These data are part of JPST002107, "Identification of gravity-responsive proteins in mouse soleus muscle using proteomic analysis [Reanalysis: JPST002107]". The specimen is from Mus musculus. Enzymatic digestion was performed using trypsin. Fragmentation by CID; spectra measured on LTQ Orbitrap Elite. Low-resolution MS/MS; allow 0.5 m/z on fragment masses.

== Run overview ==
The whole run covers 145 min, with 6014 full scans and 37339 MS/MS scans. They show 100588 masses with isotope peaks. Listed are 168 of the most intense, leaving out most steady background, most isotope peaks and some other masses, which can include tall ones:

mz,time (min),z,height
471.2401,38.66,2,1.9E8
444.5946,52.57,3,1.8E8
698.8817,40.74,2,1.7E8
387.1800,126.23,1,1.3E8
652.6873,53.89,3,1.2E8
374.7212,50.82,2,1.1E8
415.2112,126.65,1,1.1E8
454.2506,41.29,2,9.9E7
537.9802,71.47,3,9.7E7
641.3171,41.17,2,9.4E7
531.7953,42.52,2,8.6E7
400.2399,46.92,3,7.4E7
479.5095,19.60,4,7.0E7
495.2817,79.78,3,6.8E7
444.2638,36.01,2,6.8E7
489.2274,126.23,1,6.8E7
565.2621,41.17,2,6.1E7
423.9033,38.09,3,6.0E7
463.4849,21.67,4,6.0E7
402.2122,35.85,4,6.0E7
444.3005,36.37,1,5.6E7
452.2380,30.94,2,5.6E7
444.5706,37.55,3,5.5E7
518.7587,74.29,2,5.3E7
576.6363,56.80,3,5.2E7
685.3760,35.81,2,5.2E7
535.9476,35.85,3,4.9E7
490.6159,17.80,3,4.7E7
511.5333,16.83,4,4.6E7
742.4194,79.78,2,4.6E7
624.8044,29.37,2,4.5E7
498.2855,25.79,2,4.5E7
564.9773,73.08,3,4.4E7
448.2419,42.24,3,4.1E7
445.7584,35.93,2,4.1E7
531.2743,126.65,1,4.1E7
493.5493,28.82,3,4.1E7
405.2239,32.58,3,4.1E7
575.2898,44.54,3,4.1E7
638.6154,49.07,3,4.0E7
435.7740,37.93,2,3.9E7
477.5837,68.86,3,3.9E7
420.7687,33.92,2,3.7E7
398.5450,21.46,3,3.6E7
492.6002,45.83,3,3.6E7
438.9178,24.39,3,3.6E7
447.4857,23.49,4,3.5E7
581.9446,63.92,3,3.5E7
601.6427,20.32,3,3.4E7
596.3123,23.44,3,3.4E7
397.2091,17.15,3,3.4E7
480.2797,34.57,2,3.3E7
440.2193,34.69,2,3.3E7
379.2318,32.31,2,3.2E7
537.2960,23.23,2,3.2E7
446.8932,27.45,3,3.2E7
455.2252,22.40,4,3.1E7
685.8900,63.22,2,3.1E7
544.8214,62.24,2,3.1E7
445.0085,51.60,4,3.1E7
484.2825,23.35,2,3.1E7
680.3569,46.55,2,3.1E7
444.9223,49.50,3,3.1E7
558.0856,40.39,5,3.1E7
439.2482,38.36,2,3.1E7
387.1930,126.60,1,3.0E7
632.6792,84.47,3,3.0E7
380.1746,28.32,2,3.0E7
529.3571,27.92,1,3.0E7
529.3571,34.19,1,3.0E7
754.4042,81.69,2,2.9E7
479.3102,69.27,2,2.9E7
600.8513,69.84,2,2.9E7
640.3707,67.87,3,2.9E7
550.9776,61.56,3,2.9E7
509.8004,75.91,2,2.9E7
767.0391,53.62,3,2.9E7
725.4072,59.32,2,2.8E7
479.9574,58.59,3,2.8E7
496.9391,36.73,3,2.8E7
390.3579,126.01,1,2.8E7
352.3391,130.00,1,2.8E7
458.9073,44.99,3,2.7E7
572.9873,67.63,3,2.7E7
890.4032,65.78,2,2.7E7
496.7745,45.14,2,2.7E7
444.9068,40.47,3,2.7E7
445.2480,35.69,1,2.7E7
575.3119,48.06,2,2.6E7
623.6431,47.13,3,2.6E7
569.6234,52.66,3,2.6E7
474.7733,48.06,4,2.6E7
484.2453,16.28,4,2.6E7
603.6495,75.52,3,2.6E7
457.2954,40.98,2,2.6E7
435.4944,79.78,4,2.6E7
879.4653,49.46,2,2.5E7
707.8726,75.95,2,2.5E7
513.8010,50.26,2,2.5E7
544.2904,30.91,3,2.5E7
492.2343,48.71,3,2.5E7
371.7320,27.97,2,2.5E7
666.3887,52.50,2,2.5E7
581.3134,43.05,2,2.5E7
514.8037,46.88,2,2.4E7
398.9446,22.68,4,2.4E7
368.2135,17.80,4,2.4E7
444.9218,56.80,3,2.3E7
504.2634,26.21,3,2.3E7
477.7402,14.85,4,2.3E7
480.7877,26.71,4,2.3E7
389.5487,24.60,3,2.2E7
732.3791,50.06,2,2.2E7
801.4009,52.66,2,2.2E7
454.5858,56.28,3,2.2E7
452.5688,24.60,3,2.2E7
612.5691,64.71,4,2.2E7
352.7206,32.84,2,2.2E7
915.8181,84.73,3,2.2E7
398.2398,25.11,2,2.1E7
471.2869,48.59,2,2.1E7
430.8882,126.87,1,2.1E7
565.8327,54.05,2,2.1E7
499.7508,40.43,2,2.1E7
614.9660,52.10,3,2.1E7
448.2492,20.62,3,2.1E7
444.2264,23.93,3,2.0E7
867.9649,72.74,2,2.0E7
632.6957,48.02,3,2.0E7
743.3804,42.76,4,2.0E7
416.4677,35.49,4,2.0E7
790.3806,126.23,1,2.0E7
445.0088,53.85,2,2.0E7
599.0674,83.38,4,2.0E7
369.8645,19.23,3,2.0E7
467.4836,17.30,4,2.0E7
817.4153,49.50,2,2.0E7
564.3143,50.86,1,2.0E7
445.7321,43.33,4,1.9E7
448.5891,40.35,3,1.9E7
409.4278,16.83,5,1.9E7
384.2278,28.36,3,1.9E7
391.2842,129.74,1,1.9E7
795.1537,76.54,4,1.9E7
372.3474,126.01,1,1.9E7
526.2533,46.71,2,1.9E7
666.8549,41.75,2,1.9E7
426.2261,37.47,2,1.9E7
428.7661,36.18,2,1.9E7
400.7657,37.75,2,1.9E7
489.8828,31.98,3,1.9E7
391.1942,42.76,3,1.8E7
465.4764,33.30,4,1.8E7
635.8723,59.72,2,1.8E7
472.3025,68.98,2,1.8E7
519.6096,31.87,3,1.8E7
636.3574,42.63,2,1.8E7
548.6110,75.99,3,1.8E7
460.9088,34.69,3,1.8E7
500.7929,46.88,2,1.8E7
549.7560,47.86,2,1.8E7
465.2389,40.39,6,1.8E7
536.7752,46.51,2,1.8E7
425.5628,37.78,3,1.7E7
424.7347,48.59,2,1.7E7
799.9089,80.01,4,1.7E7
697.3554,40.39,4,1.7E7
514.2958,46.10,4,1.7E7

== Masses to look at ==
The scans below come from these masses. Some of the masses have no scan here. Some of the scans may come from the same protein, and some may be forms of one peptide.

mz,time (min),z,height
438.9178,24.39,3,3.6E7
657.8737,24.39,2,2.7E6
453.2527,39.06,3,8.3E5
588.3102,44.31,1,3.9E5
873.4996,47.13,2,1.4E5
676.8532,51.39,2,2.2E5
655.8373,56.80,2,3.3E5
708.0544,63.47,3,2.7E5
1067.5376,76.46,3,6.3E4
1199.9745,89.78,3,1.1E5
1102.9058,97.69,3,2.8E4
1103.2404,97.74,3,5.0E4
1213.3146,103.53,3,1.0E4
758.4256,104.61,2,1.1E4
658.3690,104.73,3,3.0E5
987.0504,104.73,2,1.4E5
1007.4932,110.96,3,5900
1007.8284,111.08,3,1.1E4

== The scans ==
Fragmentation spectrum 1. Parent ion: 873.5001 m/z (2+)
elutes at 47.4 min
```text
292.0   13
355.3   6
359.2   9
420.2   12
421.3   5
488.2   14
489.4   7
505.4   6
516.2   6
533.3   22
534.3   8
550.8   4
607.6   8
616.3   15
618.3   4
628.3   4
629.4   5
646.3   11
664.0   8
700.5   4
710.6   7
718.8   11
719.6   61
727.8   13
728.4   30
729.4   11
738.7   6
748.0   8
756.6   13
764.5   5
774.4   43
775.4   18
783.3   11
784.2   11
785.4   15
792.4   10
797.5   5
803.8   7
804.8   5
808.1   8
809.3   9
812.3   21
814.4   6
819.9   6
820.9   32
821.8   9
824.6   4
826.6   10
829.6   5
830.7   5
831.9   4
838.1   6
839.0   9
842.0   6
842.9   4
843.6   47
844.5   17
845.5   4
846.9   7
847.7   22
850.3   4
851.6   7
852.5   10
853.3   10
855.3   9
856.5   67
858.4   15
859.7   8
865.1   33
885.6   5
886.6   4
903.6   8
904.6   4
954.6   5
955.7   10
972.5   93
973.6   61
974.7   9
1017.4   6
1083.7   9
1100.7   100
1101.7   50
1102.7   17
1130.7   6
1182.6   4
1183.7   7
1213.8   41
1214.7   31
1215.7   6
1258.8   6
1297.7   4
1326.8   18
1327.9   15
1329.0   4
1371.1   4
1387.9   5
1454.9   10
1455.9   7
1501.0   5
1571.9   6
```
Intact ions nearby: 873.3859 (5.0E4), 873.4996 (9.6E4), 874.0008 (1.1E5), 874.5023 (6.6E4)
What each peak is:
- b2, 292.0
- y3, 359.2
- b3, 420.2
- y4, 488.2
- a4, 505.4
- b4-NH3, 516.2
- b4, 533.3
- b4 isotope, 534.3
- y9++, 550.8
- y10++, 607.6
- y5, 616.3
- a5, 618.3
- b5-H2O, 628.3
- b5-NH3, 629.4
- b5, 646.3
- y11++, 664.0
- y6, 729.4
- b6, 774.4
- b6 isotope, 775.4
- y7-NH3, 826.6
- y7, 843.6
- y7 isotope, 844.5
- b7-H2O, 885.6
- b7, 903.6
- b7 isotope, 904.6
- y8-H2O, 954.6
- y8, 972.5
- y8 isotope, 973.6
- y9-NH3, 1083.7
- y9, 1100.7
- y9 isotope, 1101.7
- b9, 1130.7
- y10, 1213.8
- y10 isotope, 1214.7
- b10, 1258.8
- y11, 1326.8
- y11 isotope, 1327.9
- b11, 1387.9
- y12, 1454.9
- y12 isotope, 1455.9
- b12, 1501.0
- b13, 1571.9
Interpretation: YQQLIKENLKEIAR [very strong]
Source protein: Methylmalonate-semialdehyde/malonate-semialdehyde dehydrogenase [acylating], mitochondrial (Aldh6a1, Q9EQ20)

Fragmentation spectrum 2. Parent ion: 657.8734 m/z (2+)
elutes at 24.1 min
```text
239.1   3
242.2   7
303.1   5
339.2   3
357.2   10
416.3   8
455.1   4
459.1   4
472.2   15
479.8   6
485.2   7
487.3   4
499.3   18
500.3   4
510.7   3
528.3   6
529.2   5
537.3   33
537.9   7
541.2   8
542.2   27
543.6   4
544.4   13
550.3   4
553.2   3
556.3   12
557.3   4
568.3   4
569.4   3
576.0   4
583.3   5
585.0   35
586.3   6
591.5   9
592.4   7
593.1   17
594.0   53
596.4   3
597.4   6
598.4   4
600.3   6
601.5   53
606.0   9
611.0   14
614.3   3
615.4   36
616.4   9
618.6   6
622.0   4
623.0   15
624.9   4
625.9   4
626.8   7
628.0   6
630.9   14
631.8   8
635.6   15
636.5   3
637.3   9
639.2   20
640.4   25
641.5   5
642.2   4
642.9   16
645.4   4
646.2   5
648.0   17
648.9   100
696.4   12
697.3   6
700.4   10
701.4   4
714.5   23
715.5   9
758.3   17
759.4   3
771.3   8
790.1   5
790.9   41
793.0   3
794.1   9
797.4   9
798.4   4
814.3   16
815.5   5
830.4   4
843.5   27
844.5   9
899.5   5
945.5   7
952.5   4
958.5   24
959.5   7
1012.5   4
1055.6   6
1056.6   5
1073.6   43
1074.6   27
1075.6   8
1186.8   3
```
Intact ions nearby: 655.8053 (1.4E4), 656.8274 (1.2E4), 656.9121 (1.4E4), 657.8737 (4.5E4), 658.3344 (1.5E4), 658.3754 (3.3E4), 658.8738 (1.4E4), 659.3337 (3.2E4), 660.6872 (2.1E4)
What each peak is:
- b2, 242.2
- b3-H2O, 339.2
- b3, 357.2
- y3, 416.3
- b4-NH3, 455.1
- b4, 472.2
- y9++, 537.3
- y4, 544.4
- b5-H2O, 583.3
- b10++, 585.0
- y5-H2O, 597.4
- y10++, 601.5
- y5, 615.4
- y5 isotope, 616.4
- prec-H2O++, 648.9
- b6, 700.4
- b6 isotope, 701.4
- y6, 714.5
- y6 isotope, 715.5
- b7, 771.3
- y7, 843.5
- y7 isotope, 844.5
- b8, 899.5
- y8, 958.5
- y8 isotope, 959.5
- b9, 1012.5
- y9-H2O, 1055.6
- y9, 1073.6
- y9 isotope, 1074.6
Interpretation: LKDDEVAQLRK [very strong]
Source protein: L-lactate dehydrogenase B chain (Ldhb, P16125)

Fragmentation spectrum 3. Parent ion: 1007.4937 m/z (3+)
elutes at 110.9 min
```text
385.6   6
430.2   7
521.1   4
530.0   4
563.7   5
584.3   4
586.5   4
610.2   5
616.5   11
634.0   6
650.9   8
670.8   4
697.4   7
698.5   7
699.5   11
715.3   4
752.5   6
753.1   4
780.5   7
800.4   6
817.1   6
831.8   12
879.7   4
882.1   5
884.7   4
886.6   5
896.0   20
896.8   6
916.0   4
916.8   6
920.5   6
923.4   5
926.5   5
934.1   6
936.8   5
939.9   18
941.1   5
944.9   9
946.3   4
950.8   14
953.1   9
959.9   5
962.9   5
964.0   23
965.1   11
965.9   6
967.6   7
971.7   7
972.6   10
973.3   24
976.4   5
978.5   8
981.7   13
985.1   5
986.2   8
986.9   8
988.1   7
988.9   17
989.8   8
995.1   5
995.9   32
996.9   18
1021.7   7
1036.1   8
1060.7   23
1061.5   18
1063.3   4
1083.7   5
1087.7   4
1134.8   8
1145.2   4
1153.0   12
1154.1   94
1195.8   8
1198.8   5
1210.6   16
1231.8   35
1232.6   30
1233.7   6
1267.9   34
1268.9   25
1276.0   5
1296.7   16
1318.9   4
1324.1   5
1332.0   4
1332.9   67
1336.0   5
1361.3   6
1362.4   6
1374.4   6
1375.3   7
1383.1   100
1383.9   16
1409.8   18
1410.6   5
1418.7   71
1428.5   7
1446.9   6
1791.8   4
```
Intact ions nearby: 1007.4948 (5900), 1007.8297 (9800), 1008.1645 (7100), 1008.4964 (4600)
What each peak is:
- b6-H2O, 584.3
- y11++, 616.5
- b7-H2O, 697.4
- b7, 715.3
- y14++, 752.5
- y6, 780.5
- y16++ or b16++, 831.8
- y8, 950.8
- y19++, 995.9
- y9, 1021.7
- b20++, 1036.1
- y20++, 1060.7
- y22++, 1210.6
- y11, 1231.8
- y23++, 1267.9
- y25++, 1383.1
- y26++, 1418.7
Interpretation: NAATEDLWESLESASGKPIAAVMNTWTK [very strong]
Source protein: Puromycin-sensitive aminopeptidase (Npepps, Q11011)

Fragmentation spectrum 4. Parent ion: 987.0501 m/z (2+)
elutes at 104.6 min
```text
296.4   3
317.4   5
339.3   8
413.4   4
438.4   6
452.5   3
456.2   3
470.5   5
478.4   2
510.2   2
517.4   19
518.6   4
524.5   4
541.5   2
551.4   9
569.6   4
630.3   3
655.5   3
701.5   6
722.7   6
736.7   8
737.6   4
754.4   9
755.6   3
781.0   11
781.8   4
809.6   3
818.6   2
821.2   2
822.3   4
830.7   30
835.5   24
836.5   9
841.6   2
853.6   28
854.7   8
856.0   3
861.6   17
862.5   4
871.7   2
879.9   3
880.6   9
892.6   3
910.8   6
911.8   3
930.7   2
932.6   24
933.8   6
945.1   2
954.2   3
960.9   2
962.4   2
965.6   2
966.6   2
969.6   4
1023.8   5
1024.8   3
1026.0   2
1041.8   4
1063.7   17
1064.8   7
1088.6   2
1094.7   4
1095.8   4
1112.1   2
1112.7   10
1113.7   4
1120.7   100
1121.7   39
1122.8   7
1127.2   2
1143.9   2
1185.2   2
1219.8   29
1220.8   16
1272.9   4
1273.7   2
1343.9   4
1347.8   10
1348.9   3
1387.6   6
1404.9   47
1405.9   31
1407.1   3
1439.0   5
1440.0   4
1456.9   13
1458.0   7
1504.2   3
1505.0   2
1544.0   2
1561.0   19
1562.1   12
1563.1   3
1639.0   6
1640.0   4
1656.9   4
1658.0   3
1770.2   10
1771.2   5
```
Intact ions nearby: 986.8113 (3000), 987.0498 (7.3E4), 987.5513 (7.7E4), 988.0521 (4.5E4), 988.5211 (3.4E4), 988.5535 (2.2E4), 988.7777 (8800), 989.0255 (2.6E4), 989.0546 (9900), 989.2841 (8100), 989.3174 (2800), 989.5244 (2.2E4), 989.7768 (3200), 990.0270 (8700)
What each peak is:
- b3-H2O, 296.4
- y3, 317.4
- b5-H2O, 452.5
- b5, 470.5
- y5, 517.4
- y5 isotope, 518.6
- a6, 541.5
- b6-H2O, 551.4
- b6, 569.6
- y7, 701.5
- b8, 754.4
- y16++, 781.0
- y17++, 830.7
- b9-H2O, 835.5
- b9, 853.6
- b9 isotope, 854.7
- y8, 861.6
- y8 isotope, 862.5
- b10-H2O, 892.6
- y19++, 930.7
- y9, 932.6
- y9 isotope, 933.8
- b11-H2O, 1023.8
- b11, 1041.8
- y10, 1063.7
- y10 isotope, 1064.8
- b12-H2O, 1094.7
- b12-NH3, 1095.8
- b12, 1112.7
- b12 isotope, 1113.7
- y11, 1120.7
- y11 isotope, 1121.7
- y12, 1219.8
- y12 isotope, 1220.8
- b14, 1343.9
- y13, 1347.8
- y13 isotope, 1348.9
- y14, 1404.9
- y14 isotope, 1405.9
- b15, 1456.9
- b15 isotope, 1458.0
- y16, 1561.0
- y16 isotope, 1562.1
- b17-H2O, 1639.0
- b18, 1770.2
- b18 isotope, 1771.2
Interpretation: ITVVGVGQVGMAC(+57.02)AISILGK [very strong]
Source protein: L-lactate dehydrogenase B chain (Ldhb, P16125)

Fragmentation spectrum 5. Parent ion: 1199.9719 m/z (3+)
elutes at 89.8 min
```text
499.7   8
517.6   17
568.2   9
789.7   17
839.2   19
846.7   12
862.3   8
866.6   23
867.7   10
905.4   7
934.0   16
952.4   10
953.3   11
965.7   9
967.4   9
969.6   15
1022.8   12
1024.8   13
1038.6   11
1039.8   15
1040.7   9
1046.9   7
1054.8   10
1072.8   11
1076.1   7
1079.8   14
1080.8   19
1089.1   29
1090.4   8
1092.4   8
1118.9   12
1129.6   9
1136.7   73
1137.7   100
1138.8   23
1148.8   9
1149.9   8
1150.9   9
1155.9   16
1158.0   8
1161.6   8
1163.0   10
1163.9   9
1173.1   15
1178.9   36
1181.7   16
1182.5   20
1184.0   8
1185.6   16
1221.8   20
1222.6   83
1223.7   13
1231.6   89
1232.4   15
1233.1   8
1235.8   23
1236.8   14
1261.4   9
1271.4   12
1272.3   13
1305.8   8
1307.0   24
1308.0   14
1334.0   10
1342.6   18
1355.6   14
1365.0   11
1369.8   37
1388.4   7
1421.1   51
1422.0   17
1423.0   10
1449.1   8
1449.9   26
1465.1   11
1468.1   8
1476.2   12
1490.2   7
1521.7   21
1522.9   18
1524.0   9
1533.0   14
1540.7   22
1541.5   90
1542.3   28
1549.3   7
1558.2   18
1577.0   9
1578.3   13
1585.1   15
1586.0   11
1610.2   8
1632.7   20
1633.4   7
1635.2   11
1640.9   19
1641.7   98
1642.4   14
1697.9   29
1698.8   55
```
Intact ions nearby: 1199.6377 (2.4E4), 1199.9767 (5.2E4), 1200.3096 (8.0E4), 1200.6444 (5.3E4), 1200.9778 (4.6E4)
What each peak is:
- y5, 517.6
- b11-H2O or y31+++, 1038.6
- b21++, 1039.8
- y10, 1079.8
- y11, 1136.7
- b12-H2O, 1137.7
- b12-H2O isotope, 1138.8
- b12, 1155.9
- b24++, 1181.7
- y24++, 1221.8
- b25++, 1231.6
- y12, 1235.8
- y12 isotope, 1236.8
- y25++, 1271.4
- y26++, 1307.0
- y27++, 1342.6
- y14, 1421.1
- y14 isotope, 1422.0
- b29++, 1449.1
- y16, 1577.0
- b33++, 1640.9
Interpretation: LIASVADDEAAVPNNKITVVGVGQVGM(+15.99)AC(+57.02)AISILGK selected as M+1 [moderate]; LIASVADDEAAVPNNKITVVGVGQ(+0.98)VGM(+15.99)AC(+57.02)AISILGK [very weak]
Source protein: L-lactate dehydrogenase B chain (Ldhb, P16125), if the peptide is right

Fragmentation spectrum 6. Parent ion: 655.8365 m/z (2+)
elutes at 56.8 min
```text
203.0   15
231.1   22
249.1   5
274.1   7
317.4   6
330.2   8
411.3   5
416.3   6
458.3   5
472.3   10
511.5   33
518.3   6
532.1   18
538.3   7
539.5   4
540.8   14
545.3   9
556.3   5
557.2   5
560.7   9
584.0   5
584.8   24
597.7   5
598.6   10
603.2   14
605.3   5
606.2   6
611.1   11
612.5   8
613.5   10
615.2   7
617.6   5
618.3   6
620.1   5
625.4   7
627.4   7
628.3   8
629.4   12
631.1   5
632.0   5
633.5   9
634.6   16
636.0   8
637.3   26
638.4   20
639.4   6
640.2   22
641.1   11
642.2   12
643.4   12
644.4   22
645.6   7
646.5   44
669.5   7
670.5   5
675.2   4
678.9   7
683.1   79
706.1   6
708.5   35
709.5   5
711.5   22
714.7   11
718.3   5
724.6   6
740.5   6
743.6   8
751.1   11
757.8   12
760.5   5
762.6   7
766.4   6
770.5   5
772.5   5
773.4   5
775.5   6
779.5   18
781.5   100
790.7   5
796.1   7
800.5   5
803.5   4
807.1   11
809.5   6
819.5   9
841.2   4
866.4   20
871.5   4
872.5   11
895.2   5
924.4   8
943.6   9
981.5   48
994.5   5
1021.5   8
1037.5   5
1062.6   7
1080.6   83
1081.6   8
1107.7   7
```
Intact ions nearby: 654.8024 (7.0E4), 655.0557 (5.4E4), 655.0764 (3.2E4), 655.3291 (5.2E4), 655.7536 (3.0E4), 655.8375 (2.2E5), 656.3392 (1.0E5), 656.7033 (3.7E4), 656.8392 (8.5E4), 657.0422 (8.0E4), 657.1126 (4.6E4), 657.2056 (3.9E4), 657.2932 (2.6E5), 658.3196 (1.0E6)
What each peak is: none
Interpretation: unassigned

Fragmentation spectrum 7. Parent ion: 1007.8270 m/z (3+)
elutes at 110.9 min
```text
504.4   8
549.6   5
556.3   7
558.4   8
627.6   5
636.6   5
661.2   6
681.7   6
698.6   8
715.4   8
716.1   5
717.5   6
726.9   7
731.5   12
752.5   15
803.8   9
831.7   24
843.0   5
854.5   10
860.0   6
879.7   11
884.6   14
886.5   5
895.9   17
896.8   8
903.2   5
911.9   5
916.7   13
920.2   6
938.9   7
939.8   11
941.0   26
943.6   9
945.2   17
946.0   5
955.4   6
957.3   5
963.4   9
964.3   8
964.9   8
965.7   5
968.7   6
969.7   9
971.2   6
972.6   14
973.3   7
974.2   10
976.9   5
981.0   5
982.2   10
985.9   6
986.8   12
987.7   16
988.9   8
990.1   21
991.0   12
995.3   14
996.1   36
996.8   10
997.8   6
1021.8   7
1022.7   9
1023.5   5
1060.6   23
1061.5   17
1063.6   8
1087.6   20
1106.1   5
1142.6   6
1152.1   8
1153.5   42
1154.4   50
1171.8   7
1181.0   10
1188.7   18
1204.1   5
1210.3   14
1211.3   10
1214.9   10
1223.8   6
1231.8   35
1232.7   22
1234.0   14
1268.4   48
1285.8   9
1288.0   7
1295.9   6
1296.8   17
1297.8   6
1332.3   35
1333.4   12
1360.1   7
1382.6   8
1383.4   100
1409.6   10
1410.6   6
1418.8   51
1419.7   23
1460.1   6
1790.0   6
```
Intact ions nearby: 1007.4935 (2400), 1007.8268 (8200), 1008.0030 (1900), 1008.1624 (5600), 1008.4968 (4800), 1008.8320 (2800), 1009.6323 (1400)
What each peak is:
- b7, 715.4
- y14++, 752.5
- y16++ or b16++, 831.7
- y7, 879.7
- y18-H2O++ or b18++, 943.6
- y27+++, 969.7
- y19++, 996.1
- y20++, 1060.6
- y21++, 1153.5
- y22++, 1210.3
- y11, 1231.8
- y11 isotope, 1232.7
- y24++, 1332.3
- y25++, 1382.6
- b17, 1790.0
Interpretation: NAATEDLWESLESASGKPIAAVMNTWTK selected as M+1 [strong]
Source protein: Puromycin-sensitive aminopeptidase (Npepps, Q11011)

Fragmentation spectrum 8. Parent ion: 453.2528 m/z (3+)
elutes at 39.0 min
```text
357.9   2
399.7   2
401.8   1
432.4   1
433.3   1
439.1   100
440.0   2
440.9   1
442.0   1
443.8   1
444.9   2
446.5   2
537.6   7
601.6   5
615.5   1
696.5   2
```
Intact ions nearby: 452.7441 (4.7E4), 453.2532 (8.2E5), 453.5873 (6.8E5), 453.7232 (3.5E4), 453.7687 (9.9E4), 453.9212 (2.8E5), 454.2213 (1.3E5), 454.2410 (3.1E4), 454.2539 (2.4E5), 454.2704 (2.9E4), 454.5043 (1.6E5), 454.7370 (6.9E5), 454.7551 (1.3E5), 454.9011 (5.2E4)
What each peak is:
- y6++, 357.9
- y9++, 537.6
- y10++, 601.6
Interpretation: (+43.01)-LKDDEVAQLRK [very weak]
Source protein: L-lactate dehydrogenase B chain (Ldhb, P16125), if the peptide is right

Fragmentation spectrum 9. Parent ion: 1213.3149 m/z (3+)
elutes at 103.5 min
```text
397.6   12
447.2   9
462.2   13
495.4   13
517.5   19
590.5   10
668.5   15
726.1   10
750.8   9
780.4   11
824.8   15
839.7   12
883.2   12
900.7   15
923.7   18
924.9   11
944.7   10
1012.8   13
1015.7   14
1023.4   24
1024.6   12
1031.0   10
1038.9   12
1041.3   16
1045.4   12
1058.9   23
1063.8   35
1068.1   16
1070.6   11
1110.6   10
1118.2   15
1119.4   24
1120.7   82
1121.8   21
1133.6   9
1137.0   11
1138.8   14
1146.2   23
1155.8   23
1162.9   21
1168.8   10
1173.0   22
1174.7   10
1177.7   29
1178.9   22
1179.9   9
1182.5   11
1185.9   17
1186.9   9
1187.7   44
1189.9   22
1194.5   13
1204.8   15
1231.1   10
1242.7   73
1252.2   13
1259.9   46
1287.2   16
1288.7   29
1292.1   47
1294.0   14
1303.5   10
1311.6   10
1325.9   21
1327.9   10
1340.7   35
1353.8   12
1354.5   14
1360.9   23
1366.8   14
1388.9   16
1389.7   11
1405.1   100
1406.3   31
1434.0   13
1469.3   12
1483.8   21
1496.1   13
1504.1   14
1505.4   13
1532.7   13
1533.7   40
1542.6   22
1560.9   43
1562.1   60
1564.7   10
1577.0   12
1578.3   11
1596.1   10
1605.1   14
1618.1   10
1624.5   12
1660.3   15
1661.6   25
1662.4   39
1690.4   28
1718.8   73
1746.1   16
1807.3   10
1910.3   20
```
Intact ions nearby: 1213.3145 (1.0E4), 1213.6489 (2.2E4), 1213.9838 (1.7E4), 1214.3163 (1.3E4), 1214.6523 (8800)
Relative to scan 4, this peptide measures about 1664.84 Da heavier. Recurring here: that scan's y5, y10, y11, y14 and y16.
What each peak is:
- y5, 517.5
- y10, 1063.8
- b21++, 1068.1
- y11, 1120.7
- y11 isotope, 1121.8
- y22++, 1137.0
- b12, 1155.8
- y24++, 1242.7
- b25++, 1259.9
- b26++, 1288.7
- y25++, 1292.1
- b14, 1366.8
- y14, 1405.1
- y14 isotope, 1406.3
- b29++, 1469.3
- b30-H2O++, 1496.1
- y15, 1504.1
- y30-H2O++, 1533.7
- y30++, 1542.6
- y16, 1560.9
- b32-H2O++, 1596.1
- b32++, 1605.1
- b33++, 1661.6
Interpretation: LIASVADDEAAVPNNK(+57.02)ITVVGVGQVGMAC(+57.02)AISILGK [moderate]
Source protein: L-lactate dehydrogenase B chain (Ldhb, P16125), if the peptide is right

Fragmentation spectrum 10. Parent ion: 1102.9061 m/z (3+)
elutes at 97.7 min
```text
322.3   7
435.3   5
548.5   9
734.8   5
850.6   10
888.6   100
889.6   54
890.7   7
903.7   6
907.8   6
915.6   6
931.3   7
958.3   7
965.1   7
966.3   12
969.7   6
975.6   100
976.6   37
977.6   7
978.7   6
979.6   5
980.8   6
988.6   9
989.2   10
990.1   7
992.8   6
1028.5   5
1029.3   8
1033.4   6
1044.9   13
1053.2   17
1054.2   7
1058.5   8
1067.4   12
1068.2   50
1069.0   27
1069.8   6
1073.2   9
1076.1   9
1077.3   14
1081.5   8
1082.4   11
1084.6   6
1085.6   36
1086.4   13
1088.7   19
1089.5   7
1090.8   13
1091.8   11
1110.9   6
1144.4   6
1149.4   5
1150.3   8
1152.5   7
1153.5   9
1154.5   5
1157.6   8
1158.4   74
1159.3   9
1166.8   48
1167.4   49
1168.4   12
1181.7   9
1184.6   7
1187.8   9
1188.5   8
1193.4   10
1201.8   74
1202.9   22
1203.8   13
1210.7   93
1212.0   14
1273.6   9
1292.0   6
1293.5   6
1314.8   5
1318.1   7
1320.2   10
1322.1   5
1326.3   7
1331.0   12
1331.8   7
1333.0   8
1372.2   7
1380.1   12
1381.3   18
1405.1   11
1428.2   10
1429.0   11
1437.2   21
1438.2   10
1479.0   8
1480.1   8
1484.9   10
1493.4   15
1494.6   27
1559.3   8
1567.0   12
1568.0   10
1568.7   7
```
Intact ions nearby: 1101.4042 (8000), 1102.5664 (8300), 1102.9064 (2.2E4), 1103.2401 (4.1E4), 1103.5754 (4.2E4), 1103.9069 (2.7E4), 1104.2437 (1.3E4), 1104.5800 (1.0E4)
What each peak is:
- y2, 322.3
- y3, 435.3
- y4, 548.5
- b16++, 850.6
- y8, 888.6
- y8 isotope, 889.6
- y9, 975.6
- y9 isotope, 976.6
- b18++, 988.6
- b19++, 1053.2
- y10, 1088.7
- b21-H2O++, 1157.6
- b21++, 1166.8
- y12-NH3, 1314.8
- y23++, 1326.3
- b25++, 1331.0
- b26++, 1380.1
- y24-H2O++, 1381.3
- y13, 1479.0
- y13 isotope, 1480.1
- b28++, 1493.4
- b29++, 1567.0
Interpretation: QAGVATKGPNEYIQEIEFENLSPGSVIIFR [very strong]
Source protein: Glycogen debranching enzyme (Agl, F8VPN4)

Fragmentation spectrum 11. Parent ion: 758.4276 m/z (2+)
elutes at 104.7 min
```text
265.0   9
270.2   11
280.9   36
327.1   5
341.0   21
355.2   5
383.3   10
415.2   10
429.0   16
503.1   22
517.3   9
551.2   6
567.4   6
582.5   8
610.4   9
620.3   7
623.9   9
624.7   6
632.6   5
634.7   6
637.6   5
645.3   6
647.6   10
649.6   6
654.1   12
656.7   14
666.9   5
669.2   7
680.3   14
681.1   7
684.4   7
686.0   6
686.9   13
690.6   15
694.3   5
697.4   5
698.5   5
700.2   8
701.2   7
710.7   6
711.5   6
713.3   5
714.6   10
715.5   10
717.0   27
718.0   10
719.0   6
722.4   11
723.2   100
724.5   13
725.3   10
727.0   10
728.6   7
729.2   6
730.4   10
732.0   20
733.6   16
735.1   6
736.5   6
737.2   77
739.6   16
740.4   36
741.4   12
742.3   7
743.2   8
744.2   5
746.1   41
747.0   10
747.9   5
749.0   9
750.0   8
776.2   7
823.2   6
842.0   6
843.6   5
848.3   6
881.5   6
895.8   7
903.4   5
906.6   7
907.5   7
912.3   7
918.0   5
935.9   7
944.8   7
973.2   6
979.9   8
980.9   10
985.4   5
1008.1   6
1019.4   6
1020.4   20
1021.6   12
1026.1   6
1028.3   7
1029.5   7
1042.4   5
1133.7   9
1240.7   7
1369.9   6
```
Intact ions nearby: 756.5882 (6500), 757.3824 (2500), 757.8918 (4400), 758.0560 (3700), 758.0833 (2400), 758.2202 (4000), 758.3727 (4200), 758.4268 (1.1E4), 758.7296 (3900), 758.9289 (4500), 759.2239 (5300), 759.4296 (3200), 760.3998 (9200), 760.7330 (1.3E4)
What each peak is:
- b2, 270.2
- a3, 355.2
- b3, 383.3
- y4, 517.3
- a5, 582.5
- b5, 610.4
- y10++, 623.9
- y11++, 680.3
- a6, 711.5
- b6-NH3, 722.4
- b6, 739.6
- y7, 906.6
- y8, 1020.4
- y8 isotope, 1021.6
- y9, 1133.7
- b10, 1240.7
- b11, 1369.9
Interpretation: (+43.01)-ILLLNEMEKLEK [very weak]
Source protein: Glycogen debranching enzyme (Agl, F8VPN4), if the peptide is right

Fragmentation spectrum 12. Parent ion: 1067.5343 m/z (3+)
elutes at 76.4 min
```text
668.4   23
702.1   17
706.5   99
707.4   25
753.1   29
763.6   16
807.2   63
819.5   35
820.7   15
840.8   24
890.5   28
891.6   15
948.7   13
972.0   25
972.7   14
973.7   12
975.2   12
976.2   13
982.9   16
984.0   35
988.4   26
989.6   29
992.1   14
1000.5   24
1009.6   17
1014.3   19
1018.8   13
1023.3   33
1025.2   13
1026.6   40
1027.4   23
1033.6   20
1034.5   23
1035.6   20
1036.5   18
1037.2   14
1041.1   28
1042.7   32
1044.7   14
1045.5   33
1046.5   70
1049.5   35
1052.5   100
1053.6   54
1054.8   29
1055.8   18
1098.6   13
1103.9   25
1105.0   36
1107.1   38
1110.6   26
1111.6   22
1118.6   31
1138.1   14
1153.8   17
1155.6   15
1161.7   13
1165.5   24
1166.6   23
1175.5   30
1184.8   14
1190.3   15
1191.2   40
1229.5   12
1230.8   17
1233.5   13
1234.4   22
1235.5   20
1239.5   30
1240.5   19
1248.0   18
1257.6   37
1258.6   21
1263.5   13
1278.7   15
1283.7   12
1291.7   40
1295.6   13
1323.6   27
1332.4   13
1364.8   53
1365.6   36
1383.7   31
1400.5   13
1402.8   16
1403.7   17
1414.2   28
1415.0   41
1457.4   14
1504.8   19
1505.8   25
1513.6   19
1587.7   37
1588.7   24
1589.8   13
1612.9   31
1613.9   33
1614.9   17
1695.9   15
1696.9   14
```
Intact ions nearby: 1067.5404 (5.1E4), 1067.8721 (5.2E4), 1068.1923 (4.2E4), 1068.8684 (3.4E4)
What each peak is: none
Interpretation: no peptide assigned

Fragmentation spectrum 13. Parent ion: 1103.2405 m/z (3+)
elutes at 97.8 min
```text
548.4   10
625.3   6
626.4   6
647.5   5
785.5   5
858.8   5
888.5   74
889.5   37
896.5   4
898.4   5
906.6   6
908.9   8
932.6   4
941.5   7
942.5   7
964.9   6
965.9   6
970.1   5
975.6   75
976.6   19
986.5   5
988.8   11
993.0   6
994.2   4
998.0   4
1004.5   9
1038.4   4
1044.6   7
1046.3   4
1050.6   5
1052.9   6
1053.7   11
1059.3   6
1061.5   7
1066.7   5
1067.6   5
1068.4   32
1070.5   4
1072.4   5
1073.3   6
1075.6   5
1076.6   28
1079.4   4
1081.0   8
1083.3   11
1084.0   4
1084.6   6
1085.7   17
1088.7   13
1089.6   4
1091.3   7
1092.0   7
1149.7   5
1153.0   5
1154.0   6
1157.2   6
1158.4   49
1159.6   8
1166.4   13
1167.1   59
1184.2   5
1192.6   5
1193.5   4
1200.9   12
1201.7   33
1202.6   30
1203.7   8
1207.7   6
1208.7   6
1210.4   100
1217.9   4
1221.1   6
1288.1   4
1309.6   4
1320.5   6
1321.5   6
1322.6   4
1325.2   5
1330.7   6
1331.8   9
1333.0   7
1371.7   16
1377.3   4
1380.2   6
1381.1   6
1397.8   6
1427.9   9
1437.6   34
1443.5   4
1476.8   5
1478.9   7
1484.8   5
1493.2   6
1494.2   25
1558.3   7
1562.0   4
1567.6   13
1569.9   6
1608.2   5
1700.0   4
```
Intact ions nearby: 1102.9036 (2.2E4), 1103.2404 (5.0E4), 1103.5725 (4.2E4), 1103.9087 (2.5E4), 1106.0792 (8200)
What each peak is:
- y4, 548.4
- y5, 647.5
- y8, 888.5
- y8 isotope, 889.5
- y9, 975.6
- y9 isotope, 976.6
- b18++, 988.8
- y10, 1088.7
- y10 isotope, 1089.6
- b21++, 1166.4
- b22++, 1210.4
- b25++, 1330.7
- y12, 1331.8
- y12 isotope, 1333.0
- b26++, 1380.2
- b27-H2O++, 1427.9
- y13, 1478.9
- b16, 1700.0
Interpretation: QAGVATKGPNEYIQEIEFENLSPGSVIIFR selected as M+1 [moderate]; QAGVATKGPN(+0.98)EYIQEIEFENLSPGSVIIFR [very weak]
Either deamidation, or the instrument picked a heavier isotope.
Source protein: Glycogen debranching enzyme (Agl, F8VPN4)

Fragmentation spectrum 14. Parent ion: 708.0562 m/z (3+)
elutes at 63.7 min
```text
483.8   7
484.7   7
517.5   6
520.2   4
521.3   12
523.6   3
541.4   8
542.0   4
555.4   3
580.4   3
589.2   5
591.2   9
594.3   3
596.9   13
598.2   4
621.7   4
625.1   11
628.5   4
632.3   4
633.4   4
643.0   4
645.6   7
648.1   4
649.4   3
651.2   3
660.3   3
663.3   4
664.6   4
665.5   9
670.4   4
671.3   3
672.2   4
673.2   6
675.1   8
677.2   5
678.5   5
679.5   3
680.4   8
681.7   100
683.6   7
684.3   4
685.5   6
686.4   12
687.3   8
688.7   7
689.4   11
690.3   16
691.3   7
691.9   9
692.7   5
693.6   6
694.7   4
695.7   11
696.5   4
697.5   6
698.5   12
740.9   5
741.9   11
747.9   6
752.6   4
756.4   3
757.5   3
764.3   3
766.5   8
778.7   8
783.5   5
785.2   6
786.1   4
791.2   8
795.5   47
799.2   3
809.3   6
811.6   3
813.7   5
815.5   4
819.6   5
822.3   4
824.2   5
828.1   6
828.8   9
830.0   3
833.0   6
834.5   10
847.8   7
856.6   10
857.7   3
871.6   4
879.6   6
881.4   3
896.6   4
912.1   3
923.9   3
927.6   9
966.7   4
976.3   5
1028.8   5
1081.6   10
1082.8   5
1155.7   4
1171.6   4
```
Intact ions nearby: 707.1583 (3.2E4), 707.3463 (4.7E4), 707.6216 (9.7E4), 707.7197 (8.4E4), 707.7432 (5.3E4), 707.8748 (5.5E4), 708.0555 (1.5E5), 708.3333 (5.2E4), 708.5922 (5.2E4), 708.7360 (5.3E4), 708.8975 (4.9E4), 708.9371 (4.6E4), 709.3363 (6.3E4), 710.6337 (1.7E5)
What each peak is: none
Interpretation: no confident match

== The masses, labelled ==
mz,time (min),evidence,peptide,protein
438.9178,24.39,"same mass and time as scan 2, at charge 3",LKDDEVAQLRK,Ldhb
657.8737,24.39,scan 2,LKDDEVAQLRK,Ldhb
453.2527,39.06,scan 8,(+43.01)-LKDDEVAQLRK (only a guess),"Ldhb, if the peptide is right"
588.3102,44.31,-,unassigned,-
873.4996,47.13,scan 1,YQQLIKENLKEIAR,Aldh6a1
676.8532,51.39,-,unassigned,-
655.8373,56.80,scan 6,unassigned,-
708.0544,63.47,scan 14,unassigned,-
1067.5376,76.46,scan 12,unassigned,-
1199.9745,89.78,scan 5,LIASVADDEAAVPNNKITVVGVGQVGM(+15.99)AC(+57.02)AISILGK selected as M+1 (uncertain),"Ldhb, if the peptide is right"
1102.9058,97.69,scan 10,QAGVATKGPNEYIQEIEFENLSPGSVIIFR,Agl
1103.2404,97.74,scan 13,QAGVATKGPNEYIQEIEFENLSPGSVIIFR selected as M+1 (uncertain),Agl
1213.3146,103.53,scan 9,LIASVADDEAAVPNNK(+57.02)ITVVGVGQVGMAC(+57.02)AISILGK (uncertain),"Ldhb, if the peptide is right"
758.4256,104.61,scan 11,(+43.01)-ILLLNEMEKLEK (only a guess),"Agl, if the peptide is right"
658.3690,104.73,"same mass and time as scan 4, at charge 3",ITVVGVGQVGMAC(+57.02)AISILGK,Ldhb
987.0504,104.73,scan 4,ITVVGVGQVGMAC(+57.02)AISILGK,Ldhb
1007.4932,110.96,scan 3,NAATEDLWESLESASGKPIAAVMNTWTK,Npepps
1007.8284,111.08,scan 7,NAATEDLWESLESASGKPIAAVMNTWTK selected as M+1,Npepps

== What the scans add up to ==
- Scans 2 and 4: 2 peptides of L-lactate dehydrogenase B chain (Ldhb, P16125). These scans cover residues 24-43 and 309-319 of its 334 residues. Scans 5, 8 and 9 may belong here too.